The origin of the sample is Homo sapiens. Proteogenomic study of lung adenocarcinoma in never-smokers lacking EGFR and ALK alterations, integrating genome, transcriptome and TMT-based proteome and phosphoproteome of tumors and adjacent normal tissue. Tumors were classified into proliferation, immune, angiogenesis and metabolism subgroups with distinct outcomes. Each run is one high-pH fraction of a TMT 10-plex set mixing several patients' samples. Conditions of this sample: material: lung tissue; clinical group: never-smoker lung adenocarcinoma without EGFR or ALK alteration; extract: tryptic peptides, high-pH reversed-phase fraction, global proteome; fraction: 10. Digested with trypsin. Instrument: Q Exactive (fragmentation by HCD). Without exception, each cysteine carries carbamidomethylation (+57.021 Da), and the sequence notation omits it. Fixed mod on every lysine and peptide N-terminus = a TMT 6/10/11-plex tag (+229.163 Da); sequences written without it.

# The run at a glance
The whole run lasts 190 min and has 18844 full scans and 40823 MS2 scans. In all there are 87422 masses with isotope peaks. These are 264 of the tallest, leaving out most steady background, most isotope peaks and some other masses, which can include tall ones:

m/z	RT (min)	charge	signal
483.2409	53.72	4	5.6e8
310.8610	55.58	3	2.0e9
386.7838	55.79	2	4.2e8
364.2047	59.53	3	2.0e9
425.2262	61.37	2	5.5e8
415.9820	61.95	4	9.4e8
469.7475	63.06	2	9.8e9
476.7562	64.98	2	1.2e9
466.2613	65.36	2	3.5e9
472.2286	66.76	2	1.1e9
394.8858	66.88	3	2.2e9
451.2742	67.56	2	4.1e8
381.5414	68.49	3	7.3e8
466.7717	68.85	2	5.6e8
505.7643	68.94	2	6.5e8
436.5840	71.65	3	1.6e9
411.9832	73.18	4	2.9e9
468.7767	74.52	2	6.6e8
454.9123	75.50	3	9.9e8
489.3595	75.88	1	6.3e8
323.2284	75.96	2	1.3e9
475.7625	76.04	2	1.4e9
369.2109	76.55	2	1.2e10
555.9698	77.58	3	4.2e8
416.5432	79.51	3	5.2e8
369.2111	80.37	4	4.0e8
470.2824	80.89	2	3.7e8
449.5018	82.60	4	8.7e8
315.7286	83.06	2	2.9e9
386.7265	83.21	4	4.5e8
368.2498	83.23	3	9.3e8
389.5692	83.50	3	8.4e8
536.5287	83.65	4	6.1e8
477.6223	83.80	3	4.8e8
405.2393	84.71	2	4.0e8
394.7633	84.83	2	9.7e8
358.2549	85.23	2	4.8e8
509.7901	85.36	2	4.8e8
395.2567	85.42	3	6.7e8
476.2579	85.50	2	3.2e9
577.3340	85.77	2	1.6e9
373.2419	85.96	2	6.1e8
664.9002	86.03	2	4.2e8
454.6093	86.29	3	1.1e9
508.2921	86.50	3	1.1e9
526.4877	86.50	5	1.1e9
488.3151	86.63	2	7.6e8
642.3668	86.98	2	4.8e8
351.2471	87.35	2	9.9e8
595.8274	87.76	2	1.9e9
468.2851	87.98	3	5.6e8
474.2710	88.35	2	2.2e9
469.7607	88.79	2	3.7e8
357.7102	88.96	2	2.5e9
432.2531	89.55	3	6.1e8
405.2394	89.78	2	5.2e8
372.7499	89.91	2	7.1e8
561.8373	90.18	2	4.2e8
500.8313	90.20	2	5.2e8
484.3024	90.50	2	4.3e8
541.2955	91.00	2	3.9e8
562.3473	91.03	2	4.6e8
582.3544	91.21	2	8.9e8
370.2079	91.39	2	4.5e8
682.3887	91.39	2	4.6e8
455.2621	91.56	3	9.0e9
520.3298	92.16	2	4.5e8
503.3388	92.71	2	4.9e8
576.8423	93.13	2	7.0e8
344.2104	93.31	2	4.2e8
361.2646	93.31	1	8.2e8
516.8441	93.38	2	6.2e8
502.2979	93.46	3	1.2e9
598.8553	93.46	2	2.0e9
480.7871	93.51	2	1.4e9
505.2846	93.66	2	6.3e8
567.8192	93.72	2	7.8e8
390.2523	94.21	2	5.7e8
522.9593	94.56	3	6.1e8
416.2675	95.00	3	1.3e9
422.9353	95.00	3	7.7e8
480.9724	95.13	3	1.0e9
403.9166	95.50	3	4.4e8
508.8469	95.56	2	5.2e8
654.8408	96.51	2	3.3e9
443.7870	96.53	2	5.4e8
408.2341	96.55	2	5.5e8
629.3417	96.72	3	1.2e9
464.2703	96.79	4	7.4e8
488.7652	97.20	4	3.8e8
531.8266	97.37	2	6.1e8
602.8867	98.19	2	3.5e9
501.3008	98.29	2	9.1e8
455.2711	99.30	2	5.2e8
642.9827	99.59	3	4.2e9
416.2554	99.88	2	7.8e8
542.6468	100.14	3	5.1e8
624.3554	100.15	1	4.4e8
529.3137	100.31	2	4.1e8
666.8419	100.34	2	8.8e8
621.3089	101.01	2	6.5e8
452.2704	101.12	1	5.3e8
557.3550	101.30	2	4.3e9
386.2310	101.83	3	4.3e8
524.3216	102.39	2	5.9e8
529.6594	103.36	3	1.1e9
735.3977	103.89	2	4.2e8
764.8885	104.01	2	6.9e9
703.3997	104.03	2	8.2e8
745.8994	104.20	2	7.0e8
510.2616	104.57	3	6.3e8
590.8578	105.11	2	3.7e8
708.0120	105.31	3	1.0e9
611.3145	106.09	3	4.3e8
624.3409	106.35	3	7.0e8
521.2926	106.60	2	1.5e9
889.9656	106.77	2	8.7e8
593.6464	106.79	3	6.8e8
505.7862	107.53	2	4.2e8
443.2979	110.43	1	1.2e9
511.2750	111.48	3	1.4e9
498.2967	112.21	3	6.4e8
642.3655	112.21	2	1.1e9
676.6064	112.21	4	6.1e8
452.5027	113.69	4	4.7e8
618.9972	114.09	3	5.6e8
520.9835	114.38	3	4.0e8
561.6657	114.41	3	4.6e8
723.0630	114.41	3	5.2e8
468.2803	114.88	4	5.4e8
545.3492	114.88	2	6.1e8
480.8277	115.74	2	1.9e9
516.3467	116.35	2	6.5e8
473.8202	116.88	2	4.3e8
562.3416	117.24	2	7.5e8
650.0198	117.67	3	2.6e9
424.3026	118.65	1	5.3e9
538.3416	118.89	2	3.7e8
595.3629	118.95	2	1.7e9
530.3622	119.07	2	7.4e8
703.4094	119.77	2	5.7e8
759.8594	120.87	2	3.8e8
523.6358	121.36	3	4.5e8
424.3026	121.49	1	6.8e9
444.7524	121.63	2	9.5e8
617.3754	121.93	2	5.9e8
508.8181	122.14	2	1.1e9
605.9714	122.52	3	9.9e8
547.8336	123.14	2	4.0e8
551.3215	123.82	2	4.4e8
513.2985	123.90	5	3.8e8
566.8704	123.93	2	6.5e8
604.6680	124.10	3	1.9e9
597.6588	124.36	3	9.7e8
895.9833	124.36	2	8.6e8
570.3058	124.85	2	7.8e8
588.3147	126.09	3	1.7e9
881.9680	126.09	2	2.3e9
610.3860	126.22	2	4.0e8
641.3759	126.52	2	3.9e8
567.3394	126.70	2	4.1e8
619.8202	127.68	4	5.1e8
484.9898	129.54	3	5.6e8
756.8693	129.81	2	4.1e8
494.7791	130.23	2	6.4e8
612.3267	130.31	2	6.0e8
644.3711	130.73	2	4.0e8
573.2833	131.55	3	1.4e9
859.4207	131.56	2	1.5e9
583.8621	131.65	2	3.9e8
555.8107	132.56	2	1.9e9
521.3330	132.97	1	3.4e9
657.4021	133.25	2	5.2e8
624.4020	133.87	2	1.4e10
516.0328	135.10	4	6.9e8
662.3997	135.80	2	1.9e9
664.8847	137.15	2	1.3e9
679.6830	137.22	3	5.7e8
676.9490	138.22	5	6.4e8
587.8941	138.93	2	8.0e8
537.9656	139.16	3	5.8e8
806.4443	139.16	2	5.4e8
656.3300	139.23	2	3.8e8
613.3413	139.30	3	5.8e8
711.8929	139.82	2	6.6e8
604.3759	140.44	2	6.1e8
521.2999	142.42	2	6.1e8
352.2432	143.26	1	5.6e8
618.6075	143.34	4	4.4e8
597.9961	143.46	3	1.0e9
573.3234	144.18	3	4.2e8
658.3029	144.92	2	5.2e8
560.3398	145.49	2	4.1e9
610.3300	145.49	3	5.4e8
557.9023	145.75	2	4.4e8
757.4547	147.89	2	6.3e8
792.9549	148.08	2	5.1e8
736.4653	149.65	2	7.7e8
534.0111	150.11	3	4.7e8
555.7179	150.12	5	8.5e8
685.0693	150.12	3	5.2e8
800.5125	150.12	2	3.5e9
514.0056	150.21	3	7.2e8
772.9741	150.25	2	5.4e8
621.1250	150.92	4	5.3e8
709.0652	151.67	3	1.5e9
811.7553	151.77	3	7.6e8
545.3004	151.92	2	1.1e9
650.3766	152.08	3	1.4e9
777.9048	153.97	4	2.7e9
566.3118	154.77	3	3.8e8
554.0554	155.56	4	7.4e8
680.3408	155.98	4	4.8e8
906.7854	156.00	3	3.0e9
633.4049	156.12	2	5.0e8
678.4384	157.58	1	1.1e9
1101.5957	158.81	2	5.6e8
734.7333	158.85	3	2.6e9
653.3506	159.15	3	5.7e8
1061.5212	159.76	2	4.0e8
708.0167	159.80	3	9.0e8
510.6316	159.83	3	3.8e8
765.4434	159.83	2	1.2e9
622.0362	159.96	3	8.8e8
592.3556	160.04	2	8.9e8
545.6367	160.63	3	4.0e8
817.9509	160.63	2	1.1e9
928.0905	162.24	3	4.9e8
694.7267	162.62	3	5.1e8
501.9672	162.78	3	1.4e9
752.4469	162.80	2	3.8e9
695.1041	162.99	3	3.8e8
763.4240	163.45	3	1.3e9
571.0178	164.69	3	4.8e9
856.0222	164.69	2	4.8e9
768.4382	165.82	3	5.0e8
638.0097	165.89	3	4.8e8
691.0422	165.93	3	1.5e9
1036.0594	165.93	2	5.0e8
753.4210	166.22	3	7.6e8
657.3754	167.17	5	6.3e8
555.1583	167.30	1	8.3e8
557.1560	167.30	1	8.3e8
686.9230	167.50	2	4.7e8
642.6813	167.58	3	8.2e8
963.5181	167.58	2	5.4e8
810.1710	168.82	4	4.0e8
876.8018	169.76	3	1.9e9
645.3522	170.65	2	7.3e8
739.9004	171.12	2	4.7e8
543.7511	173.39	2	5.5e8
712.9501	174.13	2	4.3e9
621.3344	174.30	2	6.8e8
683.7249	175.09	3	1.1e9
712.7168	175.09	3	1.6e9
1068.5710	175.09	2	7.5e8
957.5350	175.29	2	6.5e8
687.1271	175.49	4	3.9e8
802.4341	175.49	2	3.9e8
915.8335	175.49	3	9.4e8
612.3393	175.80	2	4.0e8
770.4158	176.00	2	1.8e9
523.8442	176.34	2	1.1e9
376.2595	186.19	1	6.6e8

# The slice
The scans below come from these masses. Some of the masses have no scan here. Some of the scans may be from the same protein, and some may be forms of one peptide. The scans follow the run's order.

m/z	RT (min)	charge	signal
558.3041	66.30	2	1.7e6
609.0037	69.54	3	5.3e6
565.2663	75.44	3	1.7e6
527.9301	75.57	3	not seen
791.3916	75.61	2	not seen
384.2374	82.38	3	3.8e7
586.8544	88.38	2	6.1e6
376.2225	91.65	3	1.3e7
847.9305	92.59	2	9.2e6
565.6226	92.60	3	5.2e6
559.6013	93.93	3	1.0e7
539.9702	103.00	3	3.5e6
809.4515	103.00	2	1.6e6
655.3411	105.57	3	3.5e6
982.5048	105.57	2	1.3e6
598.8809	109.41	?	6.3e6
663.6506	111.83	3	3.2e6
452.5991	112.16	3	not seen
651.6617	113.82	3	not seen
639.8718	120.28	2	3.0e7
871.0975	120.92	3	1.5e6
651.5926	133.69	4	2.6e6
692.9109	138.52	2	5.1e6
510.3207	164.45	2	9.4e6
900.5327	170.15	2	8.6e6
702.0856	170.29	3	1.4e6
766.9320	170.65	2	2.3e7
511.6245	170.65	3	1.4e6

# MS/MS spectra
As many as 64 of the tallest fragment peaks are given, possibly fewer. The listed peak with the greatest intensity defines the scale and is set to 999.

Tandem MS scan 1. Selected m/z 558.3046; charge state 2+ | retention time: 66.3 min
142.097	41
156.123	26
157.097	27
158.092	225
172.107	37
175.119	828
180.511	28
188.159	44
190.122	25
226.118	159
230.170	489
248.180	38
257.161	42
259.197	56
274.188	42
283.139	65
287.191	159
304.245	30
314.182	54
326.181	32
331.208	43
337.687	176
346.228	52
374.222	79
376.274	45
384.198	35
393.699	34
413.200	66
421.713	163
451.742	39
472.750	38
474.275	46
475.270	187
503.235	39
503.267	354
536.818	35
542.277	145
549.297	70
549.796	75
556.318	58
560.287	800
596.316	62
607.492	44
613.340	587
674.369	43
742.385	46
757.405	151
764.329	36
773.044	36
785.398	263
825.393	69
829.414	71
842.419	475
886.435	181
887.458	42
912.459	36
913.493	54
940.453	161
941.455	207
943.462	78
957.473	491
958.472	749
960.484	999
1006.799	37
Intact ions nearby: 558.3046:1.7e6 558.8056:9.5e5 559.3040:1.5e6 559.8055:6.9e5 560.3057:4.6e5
Suggested sequence: GSEGPQGVR
Probability: 99%
Protein: Collagen alpha-1(I) chain (COL1A1, P02452)
Peak assignments:
* 175.119 = y1
* 560.287 = b4
* 613.340 = y6
* 230.170 = intact tag
* 842.419 = b7
* 503.267 = b3
* 785.398 = b6
* 158.092 = y1-NH3
* 475.270 = a3
* 287.191 = b1
* 226.118 = internal-PQ
* 757.405 = a6
* 542.277 = b4-H2O
* 374.222 = b2
* 549.796 = precursor-H2O²⁺ 13C
* 829.414 = y8
* 549.297 = precursor-H2O²⁺
* 825.393 = b7-NH3
* 283.139 = internal-GPQ
* 596.316 = y6-NH3
* 556.318 = y5
* 259.197 = a1
* 314.182 = y3-NH3
* 346.228 = a2
* 742.385 = y7
* 331.208 = y3
* 274.188 = y2
* 257.161 = y2-NH3
* 157.097 = internal-GV

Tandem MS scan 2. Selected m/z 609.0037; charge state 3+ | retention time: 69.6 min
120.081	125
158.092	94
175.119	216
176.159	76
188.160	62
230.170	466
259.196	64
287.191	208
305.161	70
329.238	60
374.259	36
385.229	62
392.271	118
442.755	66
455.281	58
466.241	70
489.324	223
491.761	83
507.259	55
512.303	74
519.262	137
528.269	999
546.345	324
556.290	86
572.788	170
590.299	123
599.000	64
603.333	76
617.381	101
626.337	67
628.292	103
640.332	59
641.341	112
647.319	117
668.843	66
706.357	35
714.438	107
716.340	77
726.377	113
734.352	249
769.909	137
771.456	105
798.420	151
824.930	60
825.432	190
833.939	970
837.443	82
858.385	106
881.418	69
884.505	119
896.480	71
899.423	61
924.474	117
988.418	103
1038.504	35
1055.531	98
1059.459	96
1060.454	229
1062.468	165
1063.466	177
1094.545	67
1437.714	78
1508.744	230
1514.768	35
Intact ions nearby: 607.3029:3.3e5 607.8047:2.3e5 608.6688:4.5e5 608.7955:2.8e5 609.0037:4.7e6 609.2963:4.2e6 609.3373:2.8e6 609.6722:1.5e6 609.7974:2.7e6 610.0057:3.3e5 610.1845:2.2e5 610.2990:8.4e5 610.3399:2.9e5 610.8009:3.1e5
Suggested sequence: GPAGERGSP(ox)GPAGP(ox)K
Probability: 90%
Protein: Collagen alpha-1(I) chain (COL1A1, P02452)
Peak assignments:
* 230.170 = intact tag
* 546.345 = y3
* 489.324 = y2
* 287.191 = b1
* 519.262 = b9-NH3²⁺
* 769.909 = y14²⁺
* 884.505 = y7
* 924.474 = b8-NH3
* 641.341 = b5
* 714.438 = y5
* 771.456 = y6
* 617.381 = y4
* 556.290 = b10²⁺
* 837.443 = b7-NH3
* 603.333 = precursor-NH3³⁺
* 512.303 = b4
* 1094.545 = b10-NH3
* 442.755 = y7²⁺
* 668.843 = b13²⁺
* 259.196 = a1
* 640.332 = b12²⁺
* 455.281 = b3

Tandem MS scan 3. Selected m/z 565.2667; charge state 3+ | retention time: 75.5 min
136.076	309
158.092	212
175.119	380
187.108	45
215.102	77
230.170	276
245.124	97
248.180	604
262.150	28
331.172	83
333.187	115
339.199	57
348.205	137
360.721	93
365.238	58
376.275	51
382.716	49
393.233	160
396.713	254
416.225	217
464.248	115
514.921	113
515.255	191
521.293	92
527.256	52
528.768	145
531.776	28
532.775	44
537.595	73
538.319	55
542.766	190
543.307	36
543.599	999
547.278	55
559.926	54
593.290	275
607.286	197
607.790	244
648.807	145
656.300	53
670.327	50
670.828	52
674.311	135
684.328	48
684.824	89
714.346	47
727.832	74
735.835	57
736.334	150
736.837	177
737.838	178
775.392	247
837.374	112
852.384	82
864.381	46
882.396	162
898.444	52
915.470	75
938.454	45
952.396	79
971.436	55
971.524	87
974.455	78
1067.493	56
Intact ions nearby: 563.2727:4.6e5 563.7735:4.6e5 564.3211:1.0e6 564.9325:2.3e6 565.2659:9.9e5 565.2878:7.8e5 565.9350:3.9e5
Suggested sequence: YQRDYEEM(ox)ASR selected as M+1
Probability: 99%
Protein: Protein PML (PML, P29590)
Peak assignments:
* 543.599 = precursor-CH4SO³⁺
* 175.119 = y1
* 136.076 = Imm-Y
* 230.170 = intact tag
* 396.713 = b4²⁺
* 775.392 = b4-NH3
* 607.790 = b7²⁺ 13C
* 416.225 = y4-CH4SO
* 158.092 = y1-NH3
* 607.286 = b7²⁺
* 542.766 = b6²⁺
* 393.233 = b1
* 674.311 = y6-CH4SO
* 333.187 = y3
* 837.374 = y7-CH4SO
* 245.124 = y2-NH3
* 521.293 = b2
* 952.396 = y8-CH4SO
* 365.238 = a1
* 339.199 = b3²⁺
* 1067.493 = b6-NH3
* 938.454 = b5-NH3
* 262.150 = y2

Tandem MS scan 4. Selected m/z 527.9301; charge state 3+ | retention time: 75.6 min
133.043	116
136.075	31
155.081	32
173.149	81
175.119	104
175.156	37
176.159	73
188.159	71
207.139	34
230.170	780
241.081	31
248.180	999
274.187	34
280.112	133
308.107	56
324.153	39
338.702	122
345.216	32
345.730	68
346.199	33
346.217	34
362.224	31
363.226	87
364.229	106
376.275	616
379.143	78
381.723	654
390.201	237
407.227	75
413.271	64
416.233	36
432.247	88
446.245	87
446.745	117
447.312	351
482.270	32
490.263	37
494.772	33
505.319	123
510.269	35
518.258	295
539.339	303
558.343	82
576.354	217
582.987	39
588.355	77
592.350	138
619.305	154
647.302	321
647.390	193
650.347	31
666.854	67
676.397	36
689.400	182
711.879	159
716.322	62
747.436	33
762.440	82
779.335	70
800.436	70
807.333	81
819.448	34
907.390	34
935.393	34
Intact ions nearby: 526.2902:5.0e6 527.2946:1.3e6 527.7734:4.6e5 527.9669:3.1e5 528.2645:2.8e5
Suggested sequence: CQQ(deam)CQAEAK
Probability: 98%
Protein: Protein PML (PML, P29590)
Peak assignments:
* 230.170 = intact tag
* 376.275 = y1
* 447.312 = y2
* 647.302 = b3
* 518.258 = b2
* 390.201 = b1
* 576.354 = y3
* 647.390 = y4
* 619.305 = a3
* 133.043 = Imm-C(cam)
* 558.343 = y3-H2O
* 807.333 = b4
* 779.335 = a4
* 490.263 = a2
* 907.390 = a5
* 935.393 = b5

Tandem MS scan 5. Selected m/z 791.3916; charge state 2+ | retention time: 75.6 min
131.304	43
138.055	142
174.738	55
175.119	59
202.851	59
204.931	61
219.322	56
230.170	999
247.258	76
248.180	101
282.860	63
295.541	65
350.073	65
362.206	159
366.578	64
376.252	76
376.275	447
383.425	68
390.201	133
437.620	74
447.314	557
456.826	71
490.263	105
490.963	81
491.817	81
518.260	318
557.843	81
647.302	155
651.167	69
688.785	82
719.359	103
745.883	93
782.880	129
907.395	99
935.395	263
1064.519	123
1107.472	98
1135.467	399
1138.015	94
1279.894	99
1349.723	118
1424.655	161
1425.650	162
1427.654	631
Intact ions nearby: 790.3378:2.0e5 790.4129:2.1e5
Same neutral mass as scan 4, at another charge and at about the same time. Recurring here: scan 4's b1, b2, b3, b5, y1 and y2.
Suggested sequence: CQQ(deam)CQAEAK
Probability: 98%
Protein: Protein PML (PML, P29590)
Peak assignments:
* 230.170 = intact tag
* 447.314 = y2
* 376.275 = y1
* 1135.467 = b7
* 518.260 = b2
* 935.395 = b5
* 362.206 = a1
* 647.302 = b3
* 390.201 = b1
* 782.880 = precursor-NH3²⁺
* 1064.519 = y7
* 490.263 = a2
* 907.395 = a5
* 1107.472 = a7

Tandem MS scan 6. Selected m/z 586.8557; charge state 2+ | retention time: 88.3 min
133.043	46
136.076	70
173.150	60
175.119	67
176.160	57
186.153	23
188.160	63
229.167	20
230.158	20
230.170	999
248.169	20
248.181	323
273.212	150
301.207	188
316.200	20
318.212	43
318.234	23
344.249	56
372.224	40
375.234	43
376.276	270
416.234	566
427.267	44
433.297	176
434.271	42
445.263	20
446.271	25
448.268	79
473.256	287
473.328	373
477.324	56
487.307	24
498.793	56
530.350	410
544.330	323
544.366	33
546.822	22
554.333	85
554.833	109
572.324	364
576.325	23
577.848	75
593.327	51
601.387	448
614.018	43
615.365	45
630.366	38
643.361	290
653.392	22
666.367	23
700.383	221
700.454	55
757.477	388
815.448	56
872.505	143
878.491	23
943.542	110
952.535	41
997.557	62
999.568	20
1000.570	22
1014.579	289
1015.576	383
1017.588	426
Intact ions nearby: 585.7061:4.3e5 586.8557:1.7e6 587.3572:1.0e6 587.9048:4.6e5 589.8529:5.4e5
Suggested sequence: ADGVAGPK
Probability: 99%
Protein: Collagen alpha-1(I) chain (COL1A1, P02452)
Peak assignments:
* 230.170 = intact tag
* 416.234 = b2
* 601.387 = y4
* 530.350 = y3
* 757.477 = y6
* 473.328 = y2
* 572.324 = b4
* 544.330 = a4
* 643.361 = b5
* 473.256 = b3
* 376.276 = y1
* 700.383 = b6
* 301.207 = b1
* 273.212 = a1
* 872.505 = y7
* 577.848 = precursor-H2O²⁺
* 700.454 = y5
* 615.365 = a5
* 445.263 = a3

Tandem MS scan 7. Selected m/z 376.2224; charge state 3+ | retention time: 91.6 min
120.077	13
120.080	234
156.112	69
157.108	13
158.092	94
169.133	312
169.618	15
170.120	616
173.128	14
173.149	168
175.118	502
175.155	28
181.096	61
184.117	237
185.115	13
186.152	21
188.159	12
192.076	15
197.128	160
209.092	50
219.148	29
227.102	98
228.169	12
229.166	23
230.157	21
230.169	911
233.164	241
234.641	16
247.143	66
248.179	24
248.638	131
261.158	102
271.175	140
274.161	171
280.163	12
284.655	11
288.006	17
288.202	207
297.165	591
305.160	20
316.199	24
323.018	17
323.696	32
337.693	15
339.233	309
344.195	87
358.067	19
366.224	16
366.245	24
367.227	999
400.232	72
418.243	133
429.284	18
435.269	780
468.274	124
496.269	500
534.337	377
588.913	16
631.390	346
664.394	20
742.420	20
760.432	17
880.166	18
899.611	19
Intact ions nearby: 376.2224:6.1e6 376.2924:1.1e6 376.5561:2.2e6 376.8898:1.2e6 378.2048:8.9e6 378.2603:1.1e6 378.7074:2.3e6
Suggested sequence: HEPVFIR
Probability: 99%
Protein: UPF0462 protein C4orf33 (C4orf33, Q8N1A6)
Peak assignments:
* 367.227 = b1
* 230.169 = intact tag
* 435.269 = y3
* 297.165 = b3²⁺
* 175.118 = y1
* 496.269 = b2
* 534.337 = y4
* 631.390 = y5
* 169.133 = internal-PV-CO
* 339.233 = a1
* 233.164 = internal-FI-CO
* 184.117 = b1²⁺
* 120.080 = Imm-F
* 288.202 = y2
* 197.128 = internal-PV
* 271.175 = y2-NH3
* 418.243 = y3-NH3
* 248.638 = b2²⁺
* 468.274 = a2
* 261.158 = internal-FI
* 227.102 = internal-EP
* 158.092 = y1-NH3
* 344.195 = internal-PVF
* 247.143 = internal-VF
* 209.092 = internal-EP-H2O
* 219.148 = internal-VF-CO
* 316.199 = y5²⁺
* 742.420 = y6-H2O
* 760.432 = y6
* 337.693 = b4-H2O²⁺
* 157.108 = y1-H2O

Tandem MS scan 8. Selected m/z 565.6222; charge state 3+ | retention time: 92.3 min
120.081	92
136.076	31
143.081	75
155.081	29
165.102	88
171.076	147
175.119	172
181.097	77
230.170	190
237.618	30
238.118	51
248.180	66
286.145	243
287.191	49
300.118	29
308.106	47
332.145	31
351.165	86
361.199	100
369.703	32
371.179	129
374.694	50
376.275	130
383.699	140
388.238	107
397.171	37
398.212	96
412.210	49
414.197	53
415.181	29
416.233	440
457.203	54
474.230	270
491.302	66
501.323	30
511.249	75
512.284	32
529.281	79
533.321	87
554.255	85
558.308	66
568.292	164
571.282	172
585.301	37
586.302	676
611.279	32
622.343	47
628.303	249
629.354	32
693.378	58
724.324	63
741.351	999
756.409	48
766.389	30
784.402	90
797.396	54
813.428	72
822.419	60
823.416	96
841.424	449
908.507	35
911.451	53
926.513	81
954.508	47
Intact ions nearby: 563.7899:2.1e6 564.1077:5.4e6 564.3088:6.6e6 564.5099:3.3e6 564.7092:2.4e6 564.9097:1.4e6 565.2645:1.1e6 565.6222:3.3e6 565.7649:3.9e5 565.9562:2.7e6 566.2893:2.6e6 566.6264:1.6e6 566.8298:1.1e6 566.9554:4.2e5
Suggested sequence: GEP(ox)GPTGLP(ox)GPP(ox)GER
Probability: 90%
Protein: Collagen alpha-1(I) chain (COL1A1, P02452)
Peak assignments:
* 741.351 = y7
* 586.302 = b4
* 841.424 = b7
* 416.233 = b2
* 474.230 = y4
* 628.303 = y6
* 286.145 = y5²⁺
* 230.170 = intact tag
* 175.119 = y1
* 571.282 = y5
* 568.292 = b4-H2O
* 171.076 = internal-P(ox)G
* 371.179 = y7²⁺
* 388.238 = a2
* 823.416 = b7-H2O
* 784.402 = b6
* 554.255 = y5-NH3
* 926.513 = a8
* 529.281 = b3
* 181.097 = y3²⁺
* 143.081 = internal-P(ox)G-CO
* 813.428 = a7
* 558.308 = a4
* 724.324 = y7-NH3
* 457.203 = y4-NH3
* 911.451 = y9
* 287.191 = b1
* 756.409 = a6
* 954.508 = b8
* 397.171 = internal-EP(ox)GP
* 611.279 = y6-NH3
* 766.389 = b6-H2O
* 237.618 = y4²⁺
* 300.118 = internal-EP(ox)G
* 155.081 = internal-GP

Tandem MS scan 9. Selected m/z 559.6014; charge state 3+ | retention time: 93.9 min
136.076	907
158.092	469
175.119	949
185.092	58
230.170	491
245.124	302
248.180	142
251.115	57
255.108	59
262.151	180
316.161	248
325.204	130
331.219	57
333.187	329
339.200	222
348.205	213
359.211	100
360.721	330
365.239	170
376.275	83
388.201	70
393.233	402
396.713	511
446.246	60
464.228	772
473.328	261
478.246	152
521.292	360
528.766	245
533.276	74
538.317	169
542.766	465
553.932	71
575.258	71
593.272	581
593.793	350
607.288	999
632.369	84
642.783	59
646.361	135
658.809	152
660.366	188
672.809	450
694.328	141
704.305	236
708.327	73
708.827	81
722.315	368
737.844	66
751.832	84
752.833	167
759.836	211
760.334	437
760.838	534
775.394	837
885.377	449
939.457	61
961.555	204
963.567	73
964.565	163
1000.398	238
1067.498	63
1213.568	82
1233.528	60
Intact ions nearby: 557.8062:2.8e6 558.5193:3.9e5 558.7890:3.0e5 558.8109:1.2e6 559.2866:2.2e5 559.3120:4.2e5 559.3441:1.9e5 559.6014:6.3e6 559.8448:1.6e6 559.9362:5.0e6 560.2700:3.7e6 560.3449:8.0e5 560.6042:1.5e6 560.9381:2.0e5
Suggested sequence: YQRDYEEMASR
Probability: 99%
Protein: Protein PML (PML, P29590)
Peak assignments:
* 607.288 = b7²⁺
* 175.119 = y1
* 136.076 = Imm-Y
* 775.394 = b4-NH3
* 464.228 = y4
* 593.272 = y5
* 396.713 = b4²⁺
* 230.170 = intact tag
* 158.092 = y1-NH3
* 542.766 = b6²⁺
* 672.809 = b8²⁺
* 885.377 = y7
* 393.233 = b1
* 722.315 = y6
* 521.292 = b2
* 333.187 = y3
* 245.124 = y2-NH3
* 316.161 = y3-NH3
* 1000.398 = y8
* 704.305 = y6-H2O
* 339.200 = b3²⁺
* 660.366 = b3-NH3
* 262.151 = y2
* 365.239 = a1
* 478.246 = b5²⁺
* 1213.568 = b7
* 708.827 = b9²⁺ 13C
* 708.327 = b9²⁺
* 575.258 = y5-H2O
* 388.201 = b4-NH3²⁺
* 1067.498 = b6-NH3
* 642.783 = y10²⁺

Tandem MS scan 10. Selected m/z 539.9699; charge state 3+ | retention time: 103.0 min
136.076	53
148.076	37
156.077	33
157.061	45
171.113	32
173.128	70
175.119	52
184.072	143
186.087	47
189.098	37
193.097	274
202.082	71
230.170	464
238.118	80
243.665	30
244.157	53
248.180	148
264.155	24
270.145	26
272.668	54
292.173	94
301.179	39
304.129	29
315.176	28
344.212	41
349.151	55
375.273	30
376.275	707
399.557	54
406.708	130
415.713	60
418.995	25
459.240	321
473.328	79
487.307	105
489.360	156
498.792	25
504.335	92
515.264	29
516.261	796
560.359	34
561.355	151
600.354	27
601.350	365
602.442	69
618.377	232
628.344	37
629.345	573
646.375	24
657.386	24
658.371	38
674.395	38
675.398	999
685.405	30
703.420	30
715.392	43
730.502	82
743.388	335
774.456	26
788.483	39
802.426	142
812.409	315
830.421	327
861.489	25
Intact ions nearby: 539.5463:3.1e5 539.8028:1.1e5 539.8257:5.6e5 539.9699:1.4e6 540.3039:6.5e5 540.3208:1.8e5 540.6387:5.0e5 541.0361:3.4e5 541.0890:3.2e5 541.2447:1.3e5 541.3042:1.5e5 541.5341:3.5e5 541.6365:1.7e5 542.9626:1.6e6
Suggested sequence: GGDGINSIGGGQK
Probability: 99%
Protein: Procollagen-lysine,2-oxoglutarate 5-dioxygenase 2 (PLOD2, O00469)
Peak assignments:
* 675.398 = y5
* 516.261 = b4
* 376.275 = y1
* 629.345 = b5
* 230.170 = intact tag
* 601.350 = y4-NH3
* 743.388 = b6
* 830.421 = b7
* 459.240 = b3
* 812.409 = b7-H2O
* 618.377 = y4
* 561.355 = y3
* 184.072 = internal-NS-H2O
* 802.426 = a7
* 487.307 = y2-NH3
* 504.335 = y2
* 202.082 = internal-NS
* 272.668 = y3-NH3²⁺
* 244.157 = y2-NH3²⁺
* 186.087 = internal-GQ
* 715.392 = a6
* 344.212 = b2
* 788.483 = y6
* 301.179 = y4-NH3²⁺
* 658.371 = y5-NH3
* 171.113 = internal-GI

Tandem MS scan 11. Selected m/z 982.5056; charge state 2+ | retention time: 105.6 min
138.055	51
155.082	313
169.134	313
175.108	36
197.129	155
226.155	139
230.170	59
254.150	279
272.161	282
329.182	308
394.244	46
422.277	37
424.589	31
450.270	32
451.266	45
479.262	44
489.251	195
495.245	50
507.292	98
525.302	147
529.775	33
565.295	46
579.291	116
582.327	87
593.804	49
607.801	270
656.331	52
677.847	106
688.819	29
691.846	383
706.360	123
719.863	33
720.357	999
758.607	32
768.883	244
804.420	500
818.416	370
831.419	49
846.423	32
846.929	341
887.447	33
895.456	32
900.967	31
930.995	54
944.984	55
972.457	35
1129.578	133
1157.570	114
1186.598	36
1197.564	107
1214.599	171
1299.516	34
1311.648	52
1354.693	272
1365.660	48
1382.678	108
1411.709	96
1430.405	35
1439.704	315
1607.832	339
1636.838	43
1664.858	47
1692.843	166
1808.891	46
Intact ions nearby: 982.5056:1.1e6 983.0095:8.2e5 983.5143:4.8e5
Suggested sequence: SGDRGETGPAGPAGPVGPVG
Probability: 99%
Protein: Collagen alpha-1(I) chain (COL1A1, P02452)
Peak assignments:
* 720.357 = b14²⁺
* 691.846 = b13²⁺
* 818.416 = b16²⁺
* 846.929 = b17²⁺
* 1439.704 = b14
* 155.082 = internal-GP
* 169.134 = internal-PV-CO
* 329.182 = y4
* 272.161 = y3
* 254.150 = y3-H2O
* 1354.693 = a13
* 607.801 = b11²⁺
* 768.883 = b15²⁺
* 489.251 = b3
* 1214.599 = b11
* 1692.843 = b17
* 197.129 = internal-PV
* 525.302 = y6
* 1129.578 = a10
* 579.291 = b10²⁺
* 1157.570 = b10
* 1382.678 = b13
* 1197.564 = b11-NH3
* 1411.709 = a14
* 582.327 = y7
* 230.170 = intact tag
* 944.984 = b19²⁺
* 1311.648 = b12
* 656.331 = b12²⁺
* 831.419 = b6
* 1365.660 = b13-NH3
* 1664.858 = a17
* 479.262 = internal-PAGPVG
* 175.108 = y2
* 1186.598 = a11
* 972.457 = b8-NH3
* 895.456 = b18²⁺
* 450.270 = internal-PVGPV

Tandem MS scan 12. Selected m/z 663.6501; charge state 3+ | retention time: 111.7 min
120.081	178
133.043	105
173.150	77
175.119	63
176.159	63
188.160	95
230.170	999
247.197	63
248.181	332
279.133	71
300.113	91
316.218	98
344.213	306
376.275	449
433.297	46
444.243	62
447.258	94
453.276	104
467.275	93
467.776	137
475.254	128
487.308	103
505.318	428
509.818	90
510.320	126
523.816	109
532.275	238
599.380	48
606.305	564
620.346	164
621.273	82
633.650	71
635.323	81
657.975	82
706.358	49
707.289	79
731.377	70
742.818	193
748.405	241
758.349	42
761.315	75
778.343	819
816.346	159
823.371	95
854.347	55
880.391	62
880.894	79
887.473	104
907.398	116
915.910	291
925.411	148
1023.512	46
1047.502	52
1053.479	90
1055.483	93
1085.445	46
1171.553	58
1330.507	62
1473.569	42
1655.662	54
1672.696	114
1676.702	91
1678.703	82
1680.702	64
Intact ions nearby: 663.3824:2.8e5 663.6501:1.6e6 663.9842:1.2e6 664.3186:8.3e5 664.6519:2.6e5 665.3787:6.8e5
Suggested sequence: NMGMDFCRQDEK
Probability: 99%
Protein: Procollagen-lysine,2-oxoglutarate 5-dioxygenase 2 (PLOD2, O00469)
Peak assignments:
* 230.170 = intact tag
* 778.343 = b5
* 606.305 = y7²⁺
* 376.275 = y1
* 505.318 = y2
* 344.213 = b1
* 748.405 = y4
* 532.275 = b3
* 742.818 = b10²⁺
* 120.081 = Imm-F
* 620.346 = y3
* 925.411 = b6
* 475.254 = b2
* 907.398 = b6-H2O
* 133.043 = Imm-C(cam)
* 887.473 = y5-NH3
* 487.308 = y2-H2O
* 316.218 = a1
* 823.371 = y11²⁺
* 447.258 = a2
* 621.273 = b8²⁺
* 657.975 = precursor-NH3³⁺
* 761.315 = b5-NH3
* 731.377 = y4-NH3
* 444.243 = y5-NH3²⁺
* 1047.502 = y6-NH3
* 1085.445 = b7

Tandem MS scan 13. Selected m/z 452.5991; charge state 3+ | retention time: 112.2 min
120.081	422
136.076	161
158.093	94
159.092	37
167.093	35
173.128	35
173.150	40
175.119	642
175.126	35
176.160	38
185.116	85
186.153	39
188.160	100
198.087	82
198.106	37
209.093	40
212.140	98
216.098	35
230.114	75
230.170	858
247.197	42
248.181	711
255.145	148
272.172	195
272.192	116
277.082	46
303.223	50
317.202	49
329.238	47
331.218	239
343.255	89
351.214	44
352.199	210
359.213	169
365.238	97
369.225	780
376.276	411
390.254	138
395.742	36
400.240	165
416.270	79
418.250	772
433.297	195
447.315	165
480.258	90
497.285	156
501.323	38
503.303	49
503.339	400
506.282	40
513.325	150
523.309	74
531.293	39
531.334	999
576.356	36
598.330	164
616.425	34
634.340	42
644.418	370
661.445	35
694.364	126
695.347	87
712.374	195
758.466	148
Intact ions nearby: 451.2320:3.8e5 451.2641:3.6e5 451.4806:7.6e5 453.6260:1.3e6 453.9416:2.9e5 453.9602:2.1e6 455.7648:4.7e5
Suggested sequence: TSLLNTQPPR
Probability: 99%
Protein: CLIP-associating protein 1 (CLASP1, Q7Z460)
Peak assignments:
* 531.334 = b3
* 230.170 = intact tag
* 369.225 = y3
* 418.250 = b2
* 175.119 = y1
* 503.339 = a3
* 644.418 = b4
* 331.218 = b1
* 352.199 = y3-NH3
* 712.374 = y6
* 272.172 = y2
* 400.240 = b2-H2O
* 598.330 = y5
* 497.285 = y4
* 513.325 = b3-H2O
* 255.145 = y2-NH3
* 758.466 = b5
* 390.254 = a2
* 694.364 = y6-H2O
* 158.093 = y1-NH3
* 480.258 = y4-NH3
* 695.347 = y6-NH3
* 185.116 = y3²⁺
* 198.087 = internal-NT-H2O
* 230.114 = internal-TQ
* 303.223 = a1
* 351.214 = y3-H2O
* 216.098 = internal-NT
* 616.425 = a4

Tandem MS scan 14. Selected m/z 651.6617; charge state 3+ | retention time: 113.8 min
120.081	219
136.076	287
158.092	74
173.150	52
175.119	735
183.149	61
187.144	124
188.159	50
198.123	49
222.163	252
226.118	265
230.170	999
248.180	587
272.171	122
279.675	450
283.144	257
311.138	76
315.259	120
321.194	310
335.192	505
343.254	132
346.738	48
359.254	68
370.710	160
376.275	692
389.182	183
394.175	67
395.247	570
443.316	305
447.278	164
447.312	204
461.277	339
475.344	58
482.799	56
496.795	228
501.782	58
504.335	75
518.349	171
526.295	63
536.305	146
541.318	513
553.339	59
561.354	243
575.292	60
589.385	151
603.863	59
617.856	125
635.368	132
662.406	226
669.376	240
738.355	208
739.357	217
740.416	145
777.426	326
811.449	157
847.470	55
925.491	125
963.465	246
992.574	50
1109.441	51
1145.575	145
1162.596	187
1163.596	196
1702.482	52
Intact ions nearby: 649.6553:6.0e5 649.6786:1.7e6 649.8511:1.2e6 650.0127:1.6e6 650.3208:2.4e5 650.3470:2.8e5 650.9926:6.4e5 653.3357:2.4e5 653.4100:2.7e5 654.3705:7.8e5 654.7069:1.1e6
Suggested sequence: IM(ox)DQAANPQYVWDR selected as M+1
Probability: 40%
Protein: CLIP-associating protein 1 (CLASP1, Q7Z460), if the peptide is right
Peak assignments:
* 230.170 = intact tag
* 175.119 = y1
* 541.318 = b3-CH4SO
* 136.076 = Imm-Y
* 963.465 = y7
* 669.376 = b4-CH4SO
* 739.357 = y5 13C
* 738.355 = y5
* 811.449 = b6-CH4SO
* 740.416 = b5-CH4SO
* 343.254 = b1
* 925.491 = b7-CH4SO
* 315.259 = a1
* 158.092 = y1-NH3
* 575.292 = y4

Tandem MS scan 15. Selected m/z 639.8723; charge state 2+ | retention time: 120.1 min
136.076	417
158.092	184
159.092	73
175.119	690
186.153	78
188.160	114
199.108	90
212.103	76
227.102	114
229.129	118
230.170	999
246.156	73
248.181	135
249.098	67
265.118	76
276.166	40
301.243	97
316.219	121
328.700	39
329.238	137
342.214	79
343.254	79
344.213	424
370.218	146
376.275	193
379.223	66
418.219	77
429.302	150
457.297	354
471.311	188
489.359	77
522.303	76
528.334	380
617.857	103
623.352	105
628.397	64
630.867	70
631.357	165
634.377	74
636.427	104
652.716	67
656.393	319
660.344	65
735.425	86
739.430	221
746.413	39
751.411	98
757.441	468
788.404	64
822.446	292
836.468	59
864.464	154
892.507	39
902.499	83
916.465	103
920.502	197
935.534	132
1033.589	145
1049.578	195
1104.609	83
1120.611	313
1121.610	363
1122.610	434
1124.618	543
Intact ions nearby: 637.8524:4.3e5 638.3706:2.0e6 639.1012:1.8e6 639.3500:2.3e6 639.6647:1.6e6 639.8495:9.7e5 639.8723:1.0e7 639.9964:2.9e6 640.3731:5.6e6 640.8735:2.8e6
Suggested sequence: NLAQTYLAR
Probability: 99%
Protein: Protein PML (PML, P29590)
Peak assignments:
* 230.170 = intact tag
* 175.119 = y1
* 757.441 = b5
* 344.213 = b1
* 136.076 = Imm-Y
* 528.334 = b3
* 457.297 = b2
* 656.393 = b4
* 822.446 = y7
* 739.430 = b5-H2O
* 920.502 = b6
* 158.092 = y1-NH3
* 631.357 = precursor-NH3²⁺
* 429.302 = a2
* 1033.589 = b7
* 935.534 = y8
* 316.219 = a1
* 229.129 = y2-NH3
* 623.352 = y5
* 751.411 = y6
* 902.499 = b6-H2O
* 342.214 = y3-NH3
* 265.118 = internal-TY
* 522.303 = y4
* 246.156 = y2
* 630.867 = precursor-H2O²⁺
* 628.397 = a4
* 892.507 = a6

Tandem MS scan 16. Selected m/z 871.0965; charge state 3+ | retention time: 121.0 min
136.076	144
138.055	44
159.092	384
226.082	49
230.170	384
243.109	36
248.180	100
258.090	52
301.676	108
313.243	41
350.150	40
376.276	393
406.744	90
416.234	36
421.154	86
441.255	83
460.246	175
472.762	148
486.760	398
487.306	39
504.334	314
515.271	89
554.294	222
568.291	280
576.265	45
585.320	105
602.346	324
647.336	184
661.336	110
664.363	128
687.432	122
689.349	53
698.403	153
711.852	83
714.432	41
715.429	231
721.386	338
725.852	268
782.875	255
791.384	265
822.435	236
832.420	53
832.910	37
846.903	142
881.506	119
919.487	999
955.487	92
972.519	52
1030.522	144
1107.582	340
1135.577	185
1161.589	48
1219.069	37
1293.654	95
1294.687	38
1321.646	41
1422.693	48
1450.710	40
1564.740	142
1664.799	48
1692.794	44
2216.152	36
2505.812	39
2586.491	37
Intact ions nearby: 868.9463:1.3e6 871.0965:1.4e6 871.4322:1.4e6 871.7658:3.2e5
Suggested sequence: RSEIPCYWENQPTGCQK
Probability: 99%
Protein: Zinc finger CCCH domain-containing protein 11A (ZC3H11A, O75152) (or a close relative)
Peak assignments:
* 919.487 = y6
* 486.760 = b6²⁺
* 376.276 = y1
* 230.170 = intact tag
* 159.092 = Imm-W
* 1107.582 = a7
* 721.386 = y4
* 602.346 = b3
* 504.334 = y2
* 568.291 = b7²⁺
* 725.852 = b9²⁺
* 782.875 = b10²⁺
* 822.435 = y5
* 715.429 = b4
* 1135.577 = b7
* 647.336 = y3-NH3
* 460.246 = y6²⁺
* 698.403 = b4-NH3
* 1030.522 = y7-NH3
* 136.076 = Imm-Y
* 846.903 = b11²⁺
* 1564.740 = b10
* 664.363 = y3
* 687.432 = a4
* 661.336 = b8²⁺
* 301.676 = b3²⁺
* 585.320 = b3-NH3
* 1293.654 = a8
* 955.487 = b6-NH3
* 406.744 = b5²⁺
* 515.271 = y7-H2O²⁺
* 421.154 = internal-PCY
* 258.090 = internal-PC
* 972.519 = b6
* 1664.799 = a11
* 1161.589 = y8
* 1692.794 = b11
* 1321.646 = b8
* 1450.710 = b9
* 350.150 = internal-YW
* 487.306 = y2-NH3
* 243.109 = internal-NQ

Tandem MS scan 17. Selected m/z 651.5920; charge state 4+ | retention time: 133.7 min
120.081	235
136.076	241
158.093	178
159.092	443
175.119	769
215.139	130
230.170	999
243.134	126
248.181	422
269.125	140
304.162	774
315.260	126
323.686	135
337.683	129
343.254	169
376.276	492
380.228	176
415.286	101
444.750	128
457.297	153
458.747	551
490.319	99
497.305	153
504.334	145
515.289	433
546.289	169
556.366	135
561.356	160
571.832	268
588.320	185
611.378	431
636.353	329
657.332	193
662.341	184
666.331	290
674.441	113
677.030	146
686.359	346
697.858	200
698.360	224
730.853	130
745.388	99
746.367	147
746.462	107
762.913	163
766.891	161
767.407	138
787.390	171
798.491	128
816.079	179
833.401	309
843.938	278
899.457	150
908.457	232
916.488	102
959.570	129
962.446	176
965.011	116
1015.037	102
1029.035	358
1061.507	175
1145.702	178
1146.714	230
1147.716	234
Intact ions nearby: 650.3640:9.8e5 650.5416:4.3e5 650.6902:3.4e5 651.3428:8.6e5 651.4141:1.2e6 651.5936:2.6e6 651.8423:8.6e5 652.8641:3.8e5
Suggested sequence: RQCIEIIENRVESAEIEER selected as M+1
Probability: 99%
Protein: GA-binding protein subunit beta-1 (GABPB1, Q06547)
Peak assignments:
* 230.170 = intact tag
* 304.162 = y2
* 175.119 = y1
* 458.747 = b5²⁺
* 515.289 = b6²⁺
* 1029.035 = b15²⁺
* 686.359 = b15³⁺
* 636.353 = b8²⁺
* 833.401 = y7
* 666.331 = y11²⁺
* 843.938 = y14²⁺
* 571.832 = b7²⁺
* 908.457 = y15²⁺
* 657.332 = b3-NH3
* 158.093 = y1-NH3
* 962.446 = y8
* 1061.507 = y9
* 787.390 = y13²⁺
* 546.289 = y4
* 762.913 = b10-NH3²⁺
* 497.305 = b2-NH3
* 899.457 = b5-NH3
* 746.367 = y6
* 215.139 = internal-IE-CO
* 730.853 = y12²⁺
* 337.683 = b3²⁺
* 243.134 = internal-IE
* 916.488 = b5

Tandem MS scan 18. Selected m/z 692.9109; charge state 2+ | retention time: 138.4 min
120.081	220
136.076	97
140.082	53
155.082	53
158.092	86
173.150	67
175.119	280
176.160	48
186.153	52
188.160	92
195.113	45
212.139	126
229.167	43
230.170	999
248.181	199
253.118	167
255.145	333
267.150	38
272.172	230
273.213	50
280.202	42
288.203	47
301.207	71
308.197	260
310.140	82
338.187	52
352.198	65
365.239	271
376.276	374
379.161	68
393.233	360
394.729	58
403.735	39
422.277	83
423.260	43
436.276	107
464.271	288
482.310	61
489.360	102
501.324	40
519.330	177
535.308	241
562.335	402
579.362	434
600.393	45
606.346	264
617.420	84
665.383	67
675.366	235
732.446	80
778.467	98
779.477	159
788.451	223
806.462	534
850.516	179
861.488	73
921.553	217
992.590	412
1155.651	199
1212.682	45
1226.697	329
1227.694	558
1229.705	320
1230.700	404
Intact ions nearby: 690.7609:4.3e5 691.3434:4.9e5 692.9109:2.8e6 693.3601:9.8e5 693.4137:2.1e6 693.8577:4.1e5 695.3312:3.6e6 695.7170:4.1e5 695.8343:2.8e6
Suggested sequence: YAAASLPPLPR
Probability: 99%
Protein: HCLS1-binding protein 3 (HS1BP3, Q53T59)
Peak assignments:
* 230.170 = intact tag
* 806.462 = b6
* 579.362 = y5
* 992.590 = y10
* 562.335 = y5-NH3
* 393.233 = b1
* 255.145 = y2-NH3
* 464.271 = b2
* 175.119 = y1
* 365.239 = a1
* 606.346 = b4
* 308.197 = internal-LPP
* 535.308 = b3
* 675.366 = b5-H2O
* 272.172 = y2
* 788.451 = b6-H2O
* 921.553 = y9
* 850.516 = y8
* 779.477 = y7
* 436.276 = a2
* 778.467 = a6
* 136.076 = Imm-Y
* 158.092 = y1-NH3
* 482.310 = y4
* 195.113 = internal-PP

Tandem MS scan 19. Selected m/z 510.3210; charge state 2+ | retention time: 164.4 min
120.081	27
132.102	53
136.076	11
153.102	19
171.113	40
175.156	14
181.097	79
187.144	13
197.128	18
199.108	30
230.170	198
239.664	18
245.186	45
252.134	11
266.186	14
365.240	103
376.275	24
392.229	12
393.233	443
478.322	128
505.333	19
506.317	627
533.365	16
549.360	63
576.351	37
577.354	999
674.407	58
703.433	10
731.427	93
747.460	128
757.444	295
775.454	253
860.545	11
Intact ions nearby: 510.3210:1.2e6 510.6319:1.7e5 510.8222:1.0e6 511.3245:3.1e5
Suggested sequence: YIAPTIL
Probability: 99%
Protein: Aldehyde dehydrogenase, dimeric NADP-preferring (ALDH3A1, P30838)
Peak assignments:
* 577.354 = b3
* 506.317 = b2
* 393.233 = b1
* 757.444 = b5-H2O
* 775.454 = b5
* 230.170 = intact tag
* 478.322 = a2
* 747.460 = a5
* 365.240 = a1
* 181.097 = internal-PT-H2O
* 549.360 = a3
* 674.407 = b4
* 132.102 = y1
* 245.186 = y2
* 171.113 = internal-PT-CO
* 199.108 = internal-PT
* 136.076 = Imm-Y

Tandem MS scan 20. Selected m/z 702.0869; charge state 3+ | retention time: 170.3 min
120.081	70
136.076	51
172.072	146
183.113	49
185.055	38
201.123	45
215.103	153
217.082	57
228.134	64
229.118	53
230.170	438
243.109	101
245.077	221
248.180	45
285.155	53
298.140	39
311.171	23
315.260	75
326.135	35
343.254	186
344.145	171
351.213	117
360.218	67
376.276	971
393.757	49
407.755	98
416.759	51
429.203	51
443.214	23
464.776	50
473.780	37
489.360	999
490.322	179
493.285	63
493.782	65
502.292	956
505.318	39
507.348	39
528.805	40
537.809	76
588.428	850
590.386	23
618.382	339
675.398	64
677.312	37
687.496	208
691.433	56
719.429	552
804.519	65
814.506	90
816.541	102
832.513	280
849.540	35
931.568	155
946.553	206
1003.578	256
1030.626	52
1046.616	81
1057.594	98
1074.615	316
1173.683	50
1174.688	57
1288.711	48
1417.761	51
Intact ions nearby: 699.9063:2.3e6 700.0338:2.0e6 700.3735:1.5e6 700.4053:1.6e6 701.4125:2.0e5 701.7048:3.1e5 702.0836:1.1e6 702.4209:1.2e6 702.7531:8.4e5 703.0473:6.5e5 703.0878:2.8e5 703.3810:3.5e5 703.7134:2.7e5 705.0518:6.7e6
Suggested sequence: IFQTLNGAVDEVVLK
Probability: 99%
Protein: Procollagen-lysine,2-oxoglutarate 5-dioxygenase 2 (PLOD2, O00469)
Peak assignments:
* 489.360 = y2
* 376.276 = y1
* 588.428 = y3
* 719.429 = b4
* 230.170 = intact tag
* 618.382 = b3
* 1074.615 = b8
* 832.513 = b5
* 1003.578 = b7
* 245.077 = internal-DE
* 687.496 = y4
* 946.553 = b6
* 343.254 = b1
* 490.322 = b2
* 344.145 = internal-VDE
* 931.568 = y6
* 215.103 = internal-VD
* 172.072 = internal-NG
* 816.541 = y5
* 243.109 = internal-NGA
* 1057.594 = b8-NH3
* 814.506 = b5-H2O
* 1046.616 = a8
* 315.260 = a1
* 120.081 = Imm-F
* 804.519 = a5
* 228.134 = internal-LN
* 1174.688 = b9 13C
* 217.082 = internal-DE-CO
* 691.433 = a4
* 229.118 = internal-EV
* 285.155 = internal-LNG
* 1030.626 = y7
* 1417.761 = b11
* 1173.683 = b9
* 1288.711 = b10
* 201.123 = internal-EV-CO
* 326.135 = internal-VDE-H2O
* 443.214 = internal-VDEV
* 590.386 = a3

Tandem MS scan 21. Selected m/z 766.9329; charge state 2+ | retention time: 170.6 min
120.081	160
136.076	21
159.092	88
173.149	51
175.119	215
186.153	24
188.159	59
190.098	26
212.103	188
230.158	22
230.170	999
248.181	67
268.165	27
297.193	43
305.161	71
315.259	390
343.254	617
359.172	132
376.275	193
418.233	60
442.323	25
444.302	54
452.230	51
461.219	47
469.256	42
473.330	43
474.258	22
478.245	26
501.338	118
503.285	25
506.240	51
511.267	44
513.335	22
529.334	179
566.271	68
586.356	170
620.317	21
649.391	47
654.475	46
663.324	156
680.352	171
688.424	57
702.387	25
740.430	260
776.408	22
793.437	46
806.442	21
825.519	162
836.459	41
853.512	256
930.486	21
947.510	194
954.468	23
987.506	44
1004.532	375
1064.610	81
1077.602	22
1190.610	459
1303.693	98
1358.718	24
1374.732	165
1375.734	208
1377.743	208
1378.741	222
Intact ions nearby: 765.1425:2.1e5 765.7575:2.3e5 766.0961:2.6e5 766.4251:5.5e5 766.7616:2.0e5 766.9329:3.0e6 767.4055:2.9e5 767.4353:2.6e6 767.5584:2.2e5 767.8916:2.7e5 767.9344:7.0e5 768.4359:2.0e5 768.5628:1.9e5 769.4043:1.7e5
Suggested sequence: LWGPGLPNFFR
Probability: 99%
Protein: Protein PML (PML, P29590)
Peak assignments:
* 230.170 = intact tag
* 343.254 = b1
* 1190.610 = y10
* 315.259 = a1
* 1004.532 = y9
* 740.430 = b5
* 853.512 = b6
* 175.119 = y1
* 947.510 = y8
* 212.103 = internal-PN
* 529.334 = b2
* 680.352 = y5
* 586.356 = b3
* 825.519 = a6
* 120.081 = Imm-F
* 663.324 = y5-NH3
* 359.172 = internal-PNF
* 501.338 = a2
* 159.092 = Imm-W
* 1064.610 = b8
* 305.161 = y2-NH3
* 566.271 = y4-NH3
* 506.240 = internal-PNFF
* 452.230 = y3-NH3
* 793.437 = y6
* 987.506 = y9-NH3
* 469.256 = y3
* 268.165 = internal-PGL
* 474.258 = y8²⁺
* 776.408 = y6-NH3
* 930.486 = y8-NH3

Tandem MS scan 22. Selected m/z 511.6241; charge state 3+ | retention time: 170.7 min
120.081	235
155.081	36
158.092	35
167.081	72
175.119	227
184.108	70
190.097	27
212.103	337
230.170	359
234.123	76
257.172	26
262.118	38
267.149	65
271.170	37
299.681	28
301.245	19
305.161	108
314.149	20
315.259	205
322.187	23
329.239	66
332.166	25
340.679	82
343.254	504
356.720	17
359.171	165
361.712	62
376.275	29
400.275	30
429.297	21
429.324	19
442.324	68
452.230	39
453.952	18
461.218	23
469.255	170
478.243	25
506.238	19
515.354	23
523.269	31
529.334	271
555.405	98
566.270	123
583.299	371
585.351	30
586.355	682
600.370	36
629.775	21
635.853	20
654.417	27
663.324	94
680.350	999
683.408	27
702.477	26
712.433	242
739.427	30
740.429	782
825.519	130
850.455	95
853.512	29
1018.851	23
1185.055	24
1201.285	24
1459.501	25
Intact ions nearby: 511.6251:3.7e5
The same neutral mass as scan 21, in a different charge state and at about the same time. Shared peaks include that scan's b1, b2, b3, b5, b6, y1, y3 and y5.
Suggested sequence: LWGPGLPNFFR
Probability: 99%
Protein: Protein PML (PML, P29590)
Peak assignments:
* 680.350 = y5
* 740.429 = b5
* 586.355 = b3
* 343.254 = b1
* 583.299 = y4
* 230.170 = intact tag
* 212.103 = internal-PN
* 529.334 = b2
* 712.433 = a5
* 120.081 = Imm-F
* 175.119 = y1
* 315.259 = a1
* 469.255 = y3
* 359.171 = internal-PNF
* 825.519 = a6
* 566.270 = y4-NH3
* 305.161 = y2-NH3
* 850.455 = y7
* 663.324 = y5-NH3
* 340.679 = y5²⁺
* 234.123 = internal-NF-CO
* 184.108 = internal-PN-CO
* 452.230 = y3-NH3
* 262.118 = internal-NF
* 155.081 = internal-GP
* 158.092 = y1-NH3
* 853.512 = b6
* 683.408 = b4
* 332.166 = y5-NH3²⁺
* 322.187 = y2
* 506.238 = internal-PNFF

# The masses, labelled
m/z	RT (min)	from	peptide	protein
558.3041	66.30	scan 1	GSEGPQGVR	COL1A1
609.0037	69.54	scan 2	GPAGERGSP(ox)GPAGP(ox)K	COL1A1
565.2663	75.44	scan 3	YQRDYEEM(ox)ASR selected as M+1	PML
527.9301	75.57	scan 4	CQQ(deam)CQAEAK	PML
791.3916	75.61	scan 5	CQQ(deam)CQAEAK	PML
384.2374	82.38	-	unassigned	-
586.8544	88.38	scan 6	ADGVAGPK	COL1A1
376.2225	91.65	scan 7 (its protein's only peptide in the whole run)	HEPVFIR	C4orf33 (rests on one peptide)
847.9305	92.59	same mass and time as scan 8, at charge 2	GEP(ox)GPTGLP(ox)GPP(ox)GER	COL1A1
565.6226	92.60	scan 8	GEP(ox)GPTGLP(ox)GPP(ox)GER	COL1A1
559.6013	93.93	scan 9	YQRDYEEMASR	PML
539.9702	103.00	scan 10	GGDGINSIGGGQK	PLOD2
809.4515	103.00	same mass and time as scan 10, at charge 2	GGDGINSIGGGQK	PLOD2
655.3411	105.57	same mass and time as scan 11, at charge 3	SGDRGETGPAGPAGPVGPVG	COL1A1
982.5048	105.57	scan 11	SGDRGETGPAGPAGPVGPVG	COL1A1
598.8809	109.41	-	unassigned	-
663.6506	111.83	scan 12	NMGMDFCRQDEK	PLOD2
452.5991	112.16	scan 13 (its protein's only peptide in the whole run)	TSLLNTQPPR	CLASP1 (rests on one peptide)
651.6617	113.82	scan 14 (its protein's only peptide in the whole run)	IM(ox)DQAANPQYVWDR selected as M+1 (only a guess)	CLASP1, if the peptide is right (rests on one peptide)
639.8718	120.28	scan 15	NLAQTYLAR	PML
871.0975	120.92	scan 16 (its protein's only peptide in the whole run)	RSEIPCYWENQPTGCQK	ZC3H11A (or a close relative) (rests on one peptide)
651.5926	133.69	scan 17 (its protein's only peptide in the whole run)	RQCIEIIENRVESAEIEER selected as M+1	GABPB1 (rests on one peptide)
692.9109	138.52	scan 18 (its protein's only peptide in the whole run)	YAAASLPPLPR	HS1BP3 (rests on one peptide)
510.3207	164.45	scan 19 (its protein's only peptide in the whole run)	YIAPTIL	ALDH3A1 (rests on one peptide)
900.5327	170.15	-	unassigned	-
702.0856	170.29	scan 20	IFQTLNGAVDEVVLK	PLOD2
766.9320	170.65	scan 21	LWGPGLPNFFR	PML
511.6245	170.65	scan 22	LWGPGLPNFFR	PML

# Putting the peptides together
- Scans 1, 2, 6, 8 and 11: 5 peptides of Collagen alpha-1(I) chain (COL1A1, P02452). These scans cover residues 362-370, 473-487, 498-520 and 1063-1082 of its 1464 residues.
- Scans 3, 4, 5, 9, 15, 21 and 22: 4 peptides of Protein PML (PML, P29590). These scans cover residues 57-65, 305-315, 679-689 and 728-736 of its 882 residues.
- Scans 10, 12 and 20: 3 peptides of Procollagen-lysine,2-oxoglutarate 5-dioxygenase 2 (PLOD2, O00469). These scans cover residues 77-89, 218-232 and 373-384 of its 737 residues.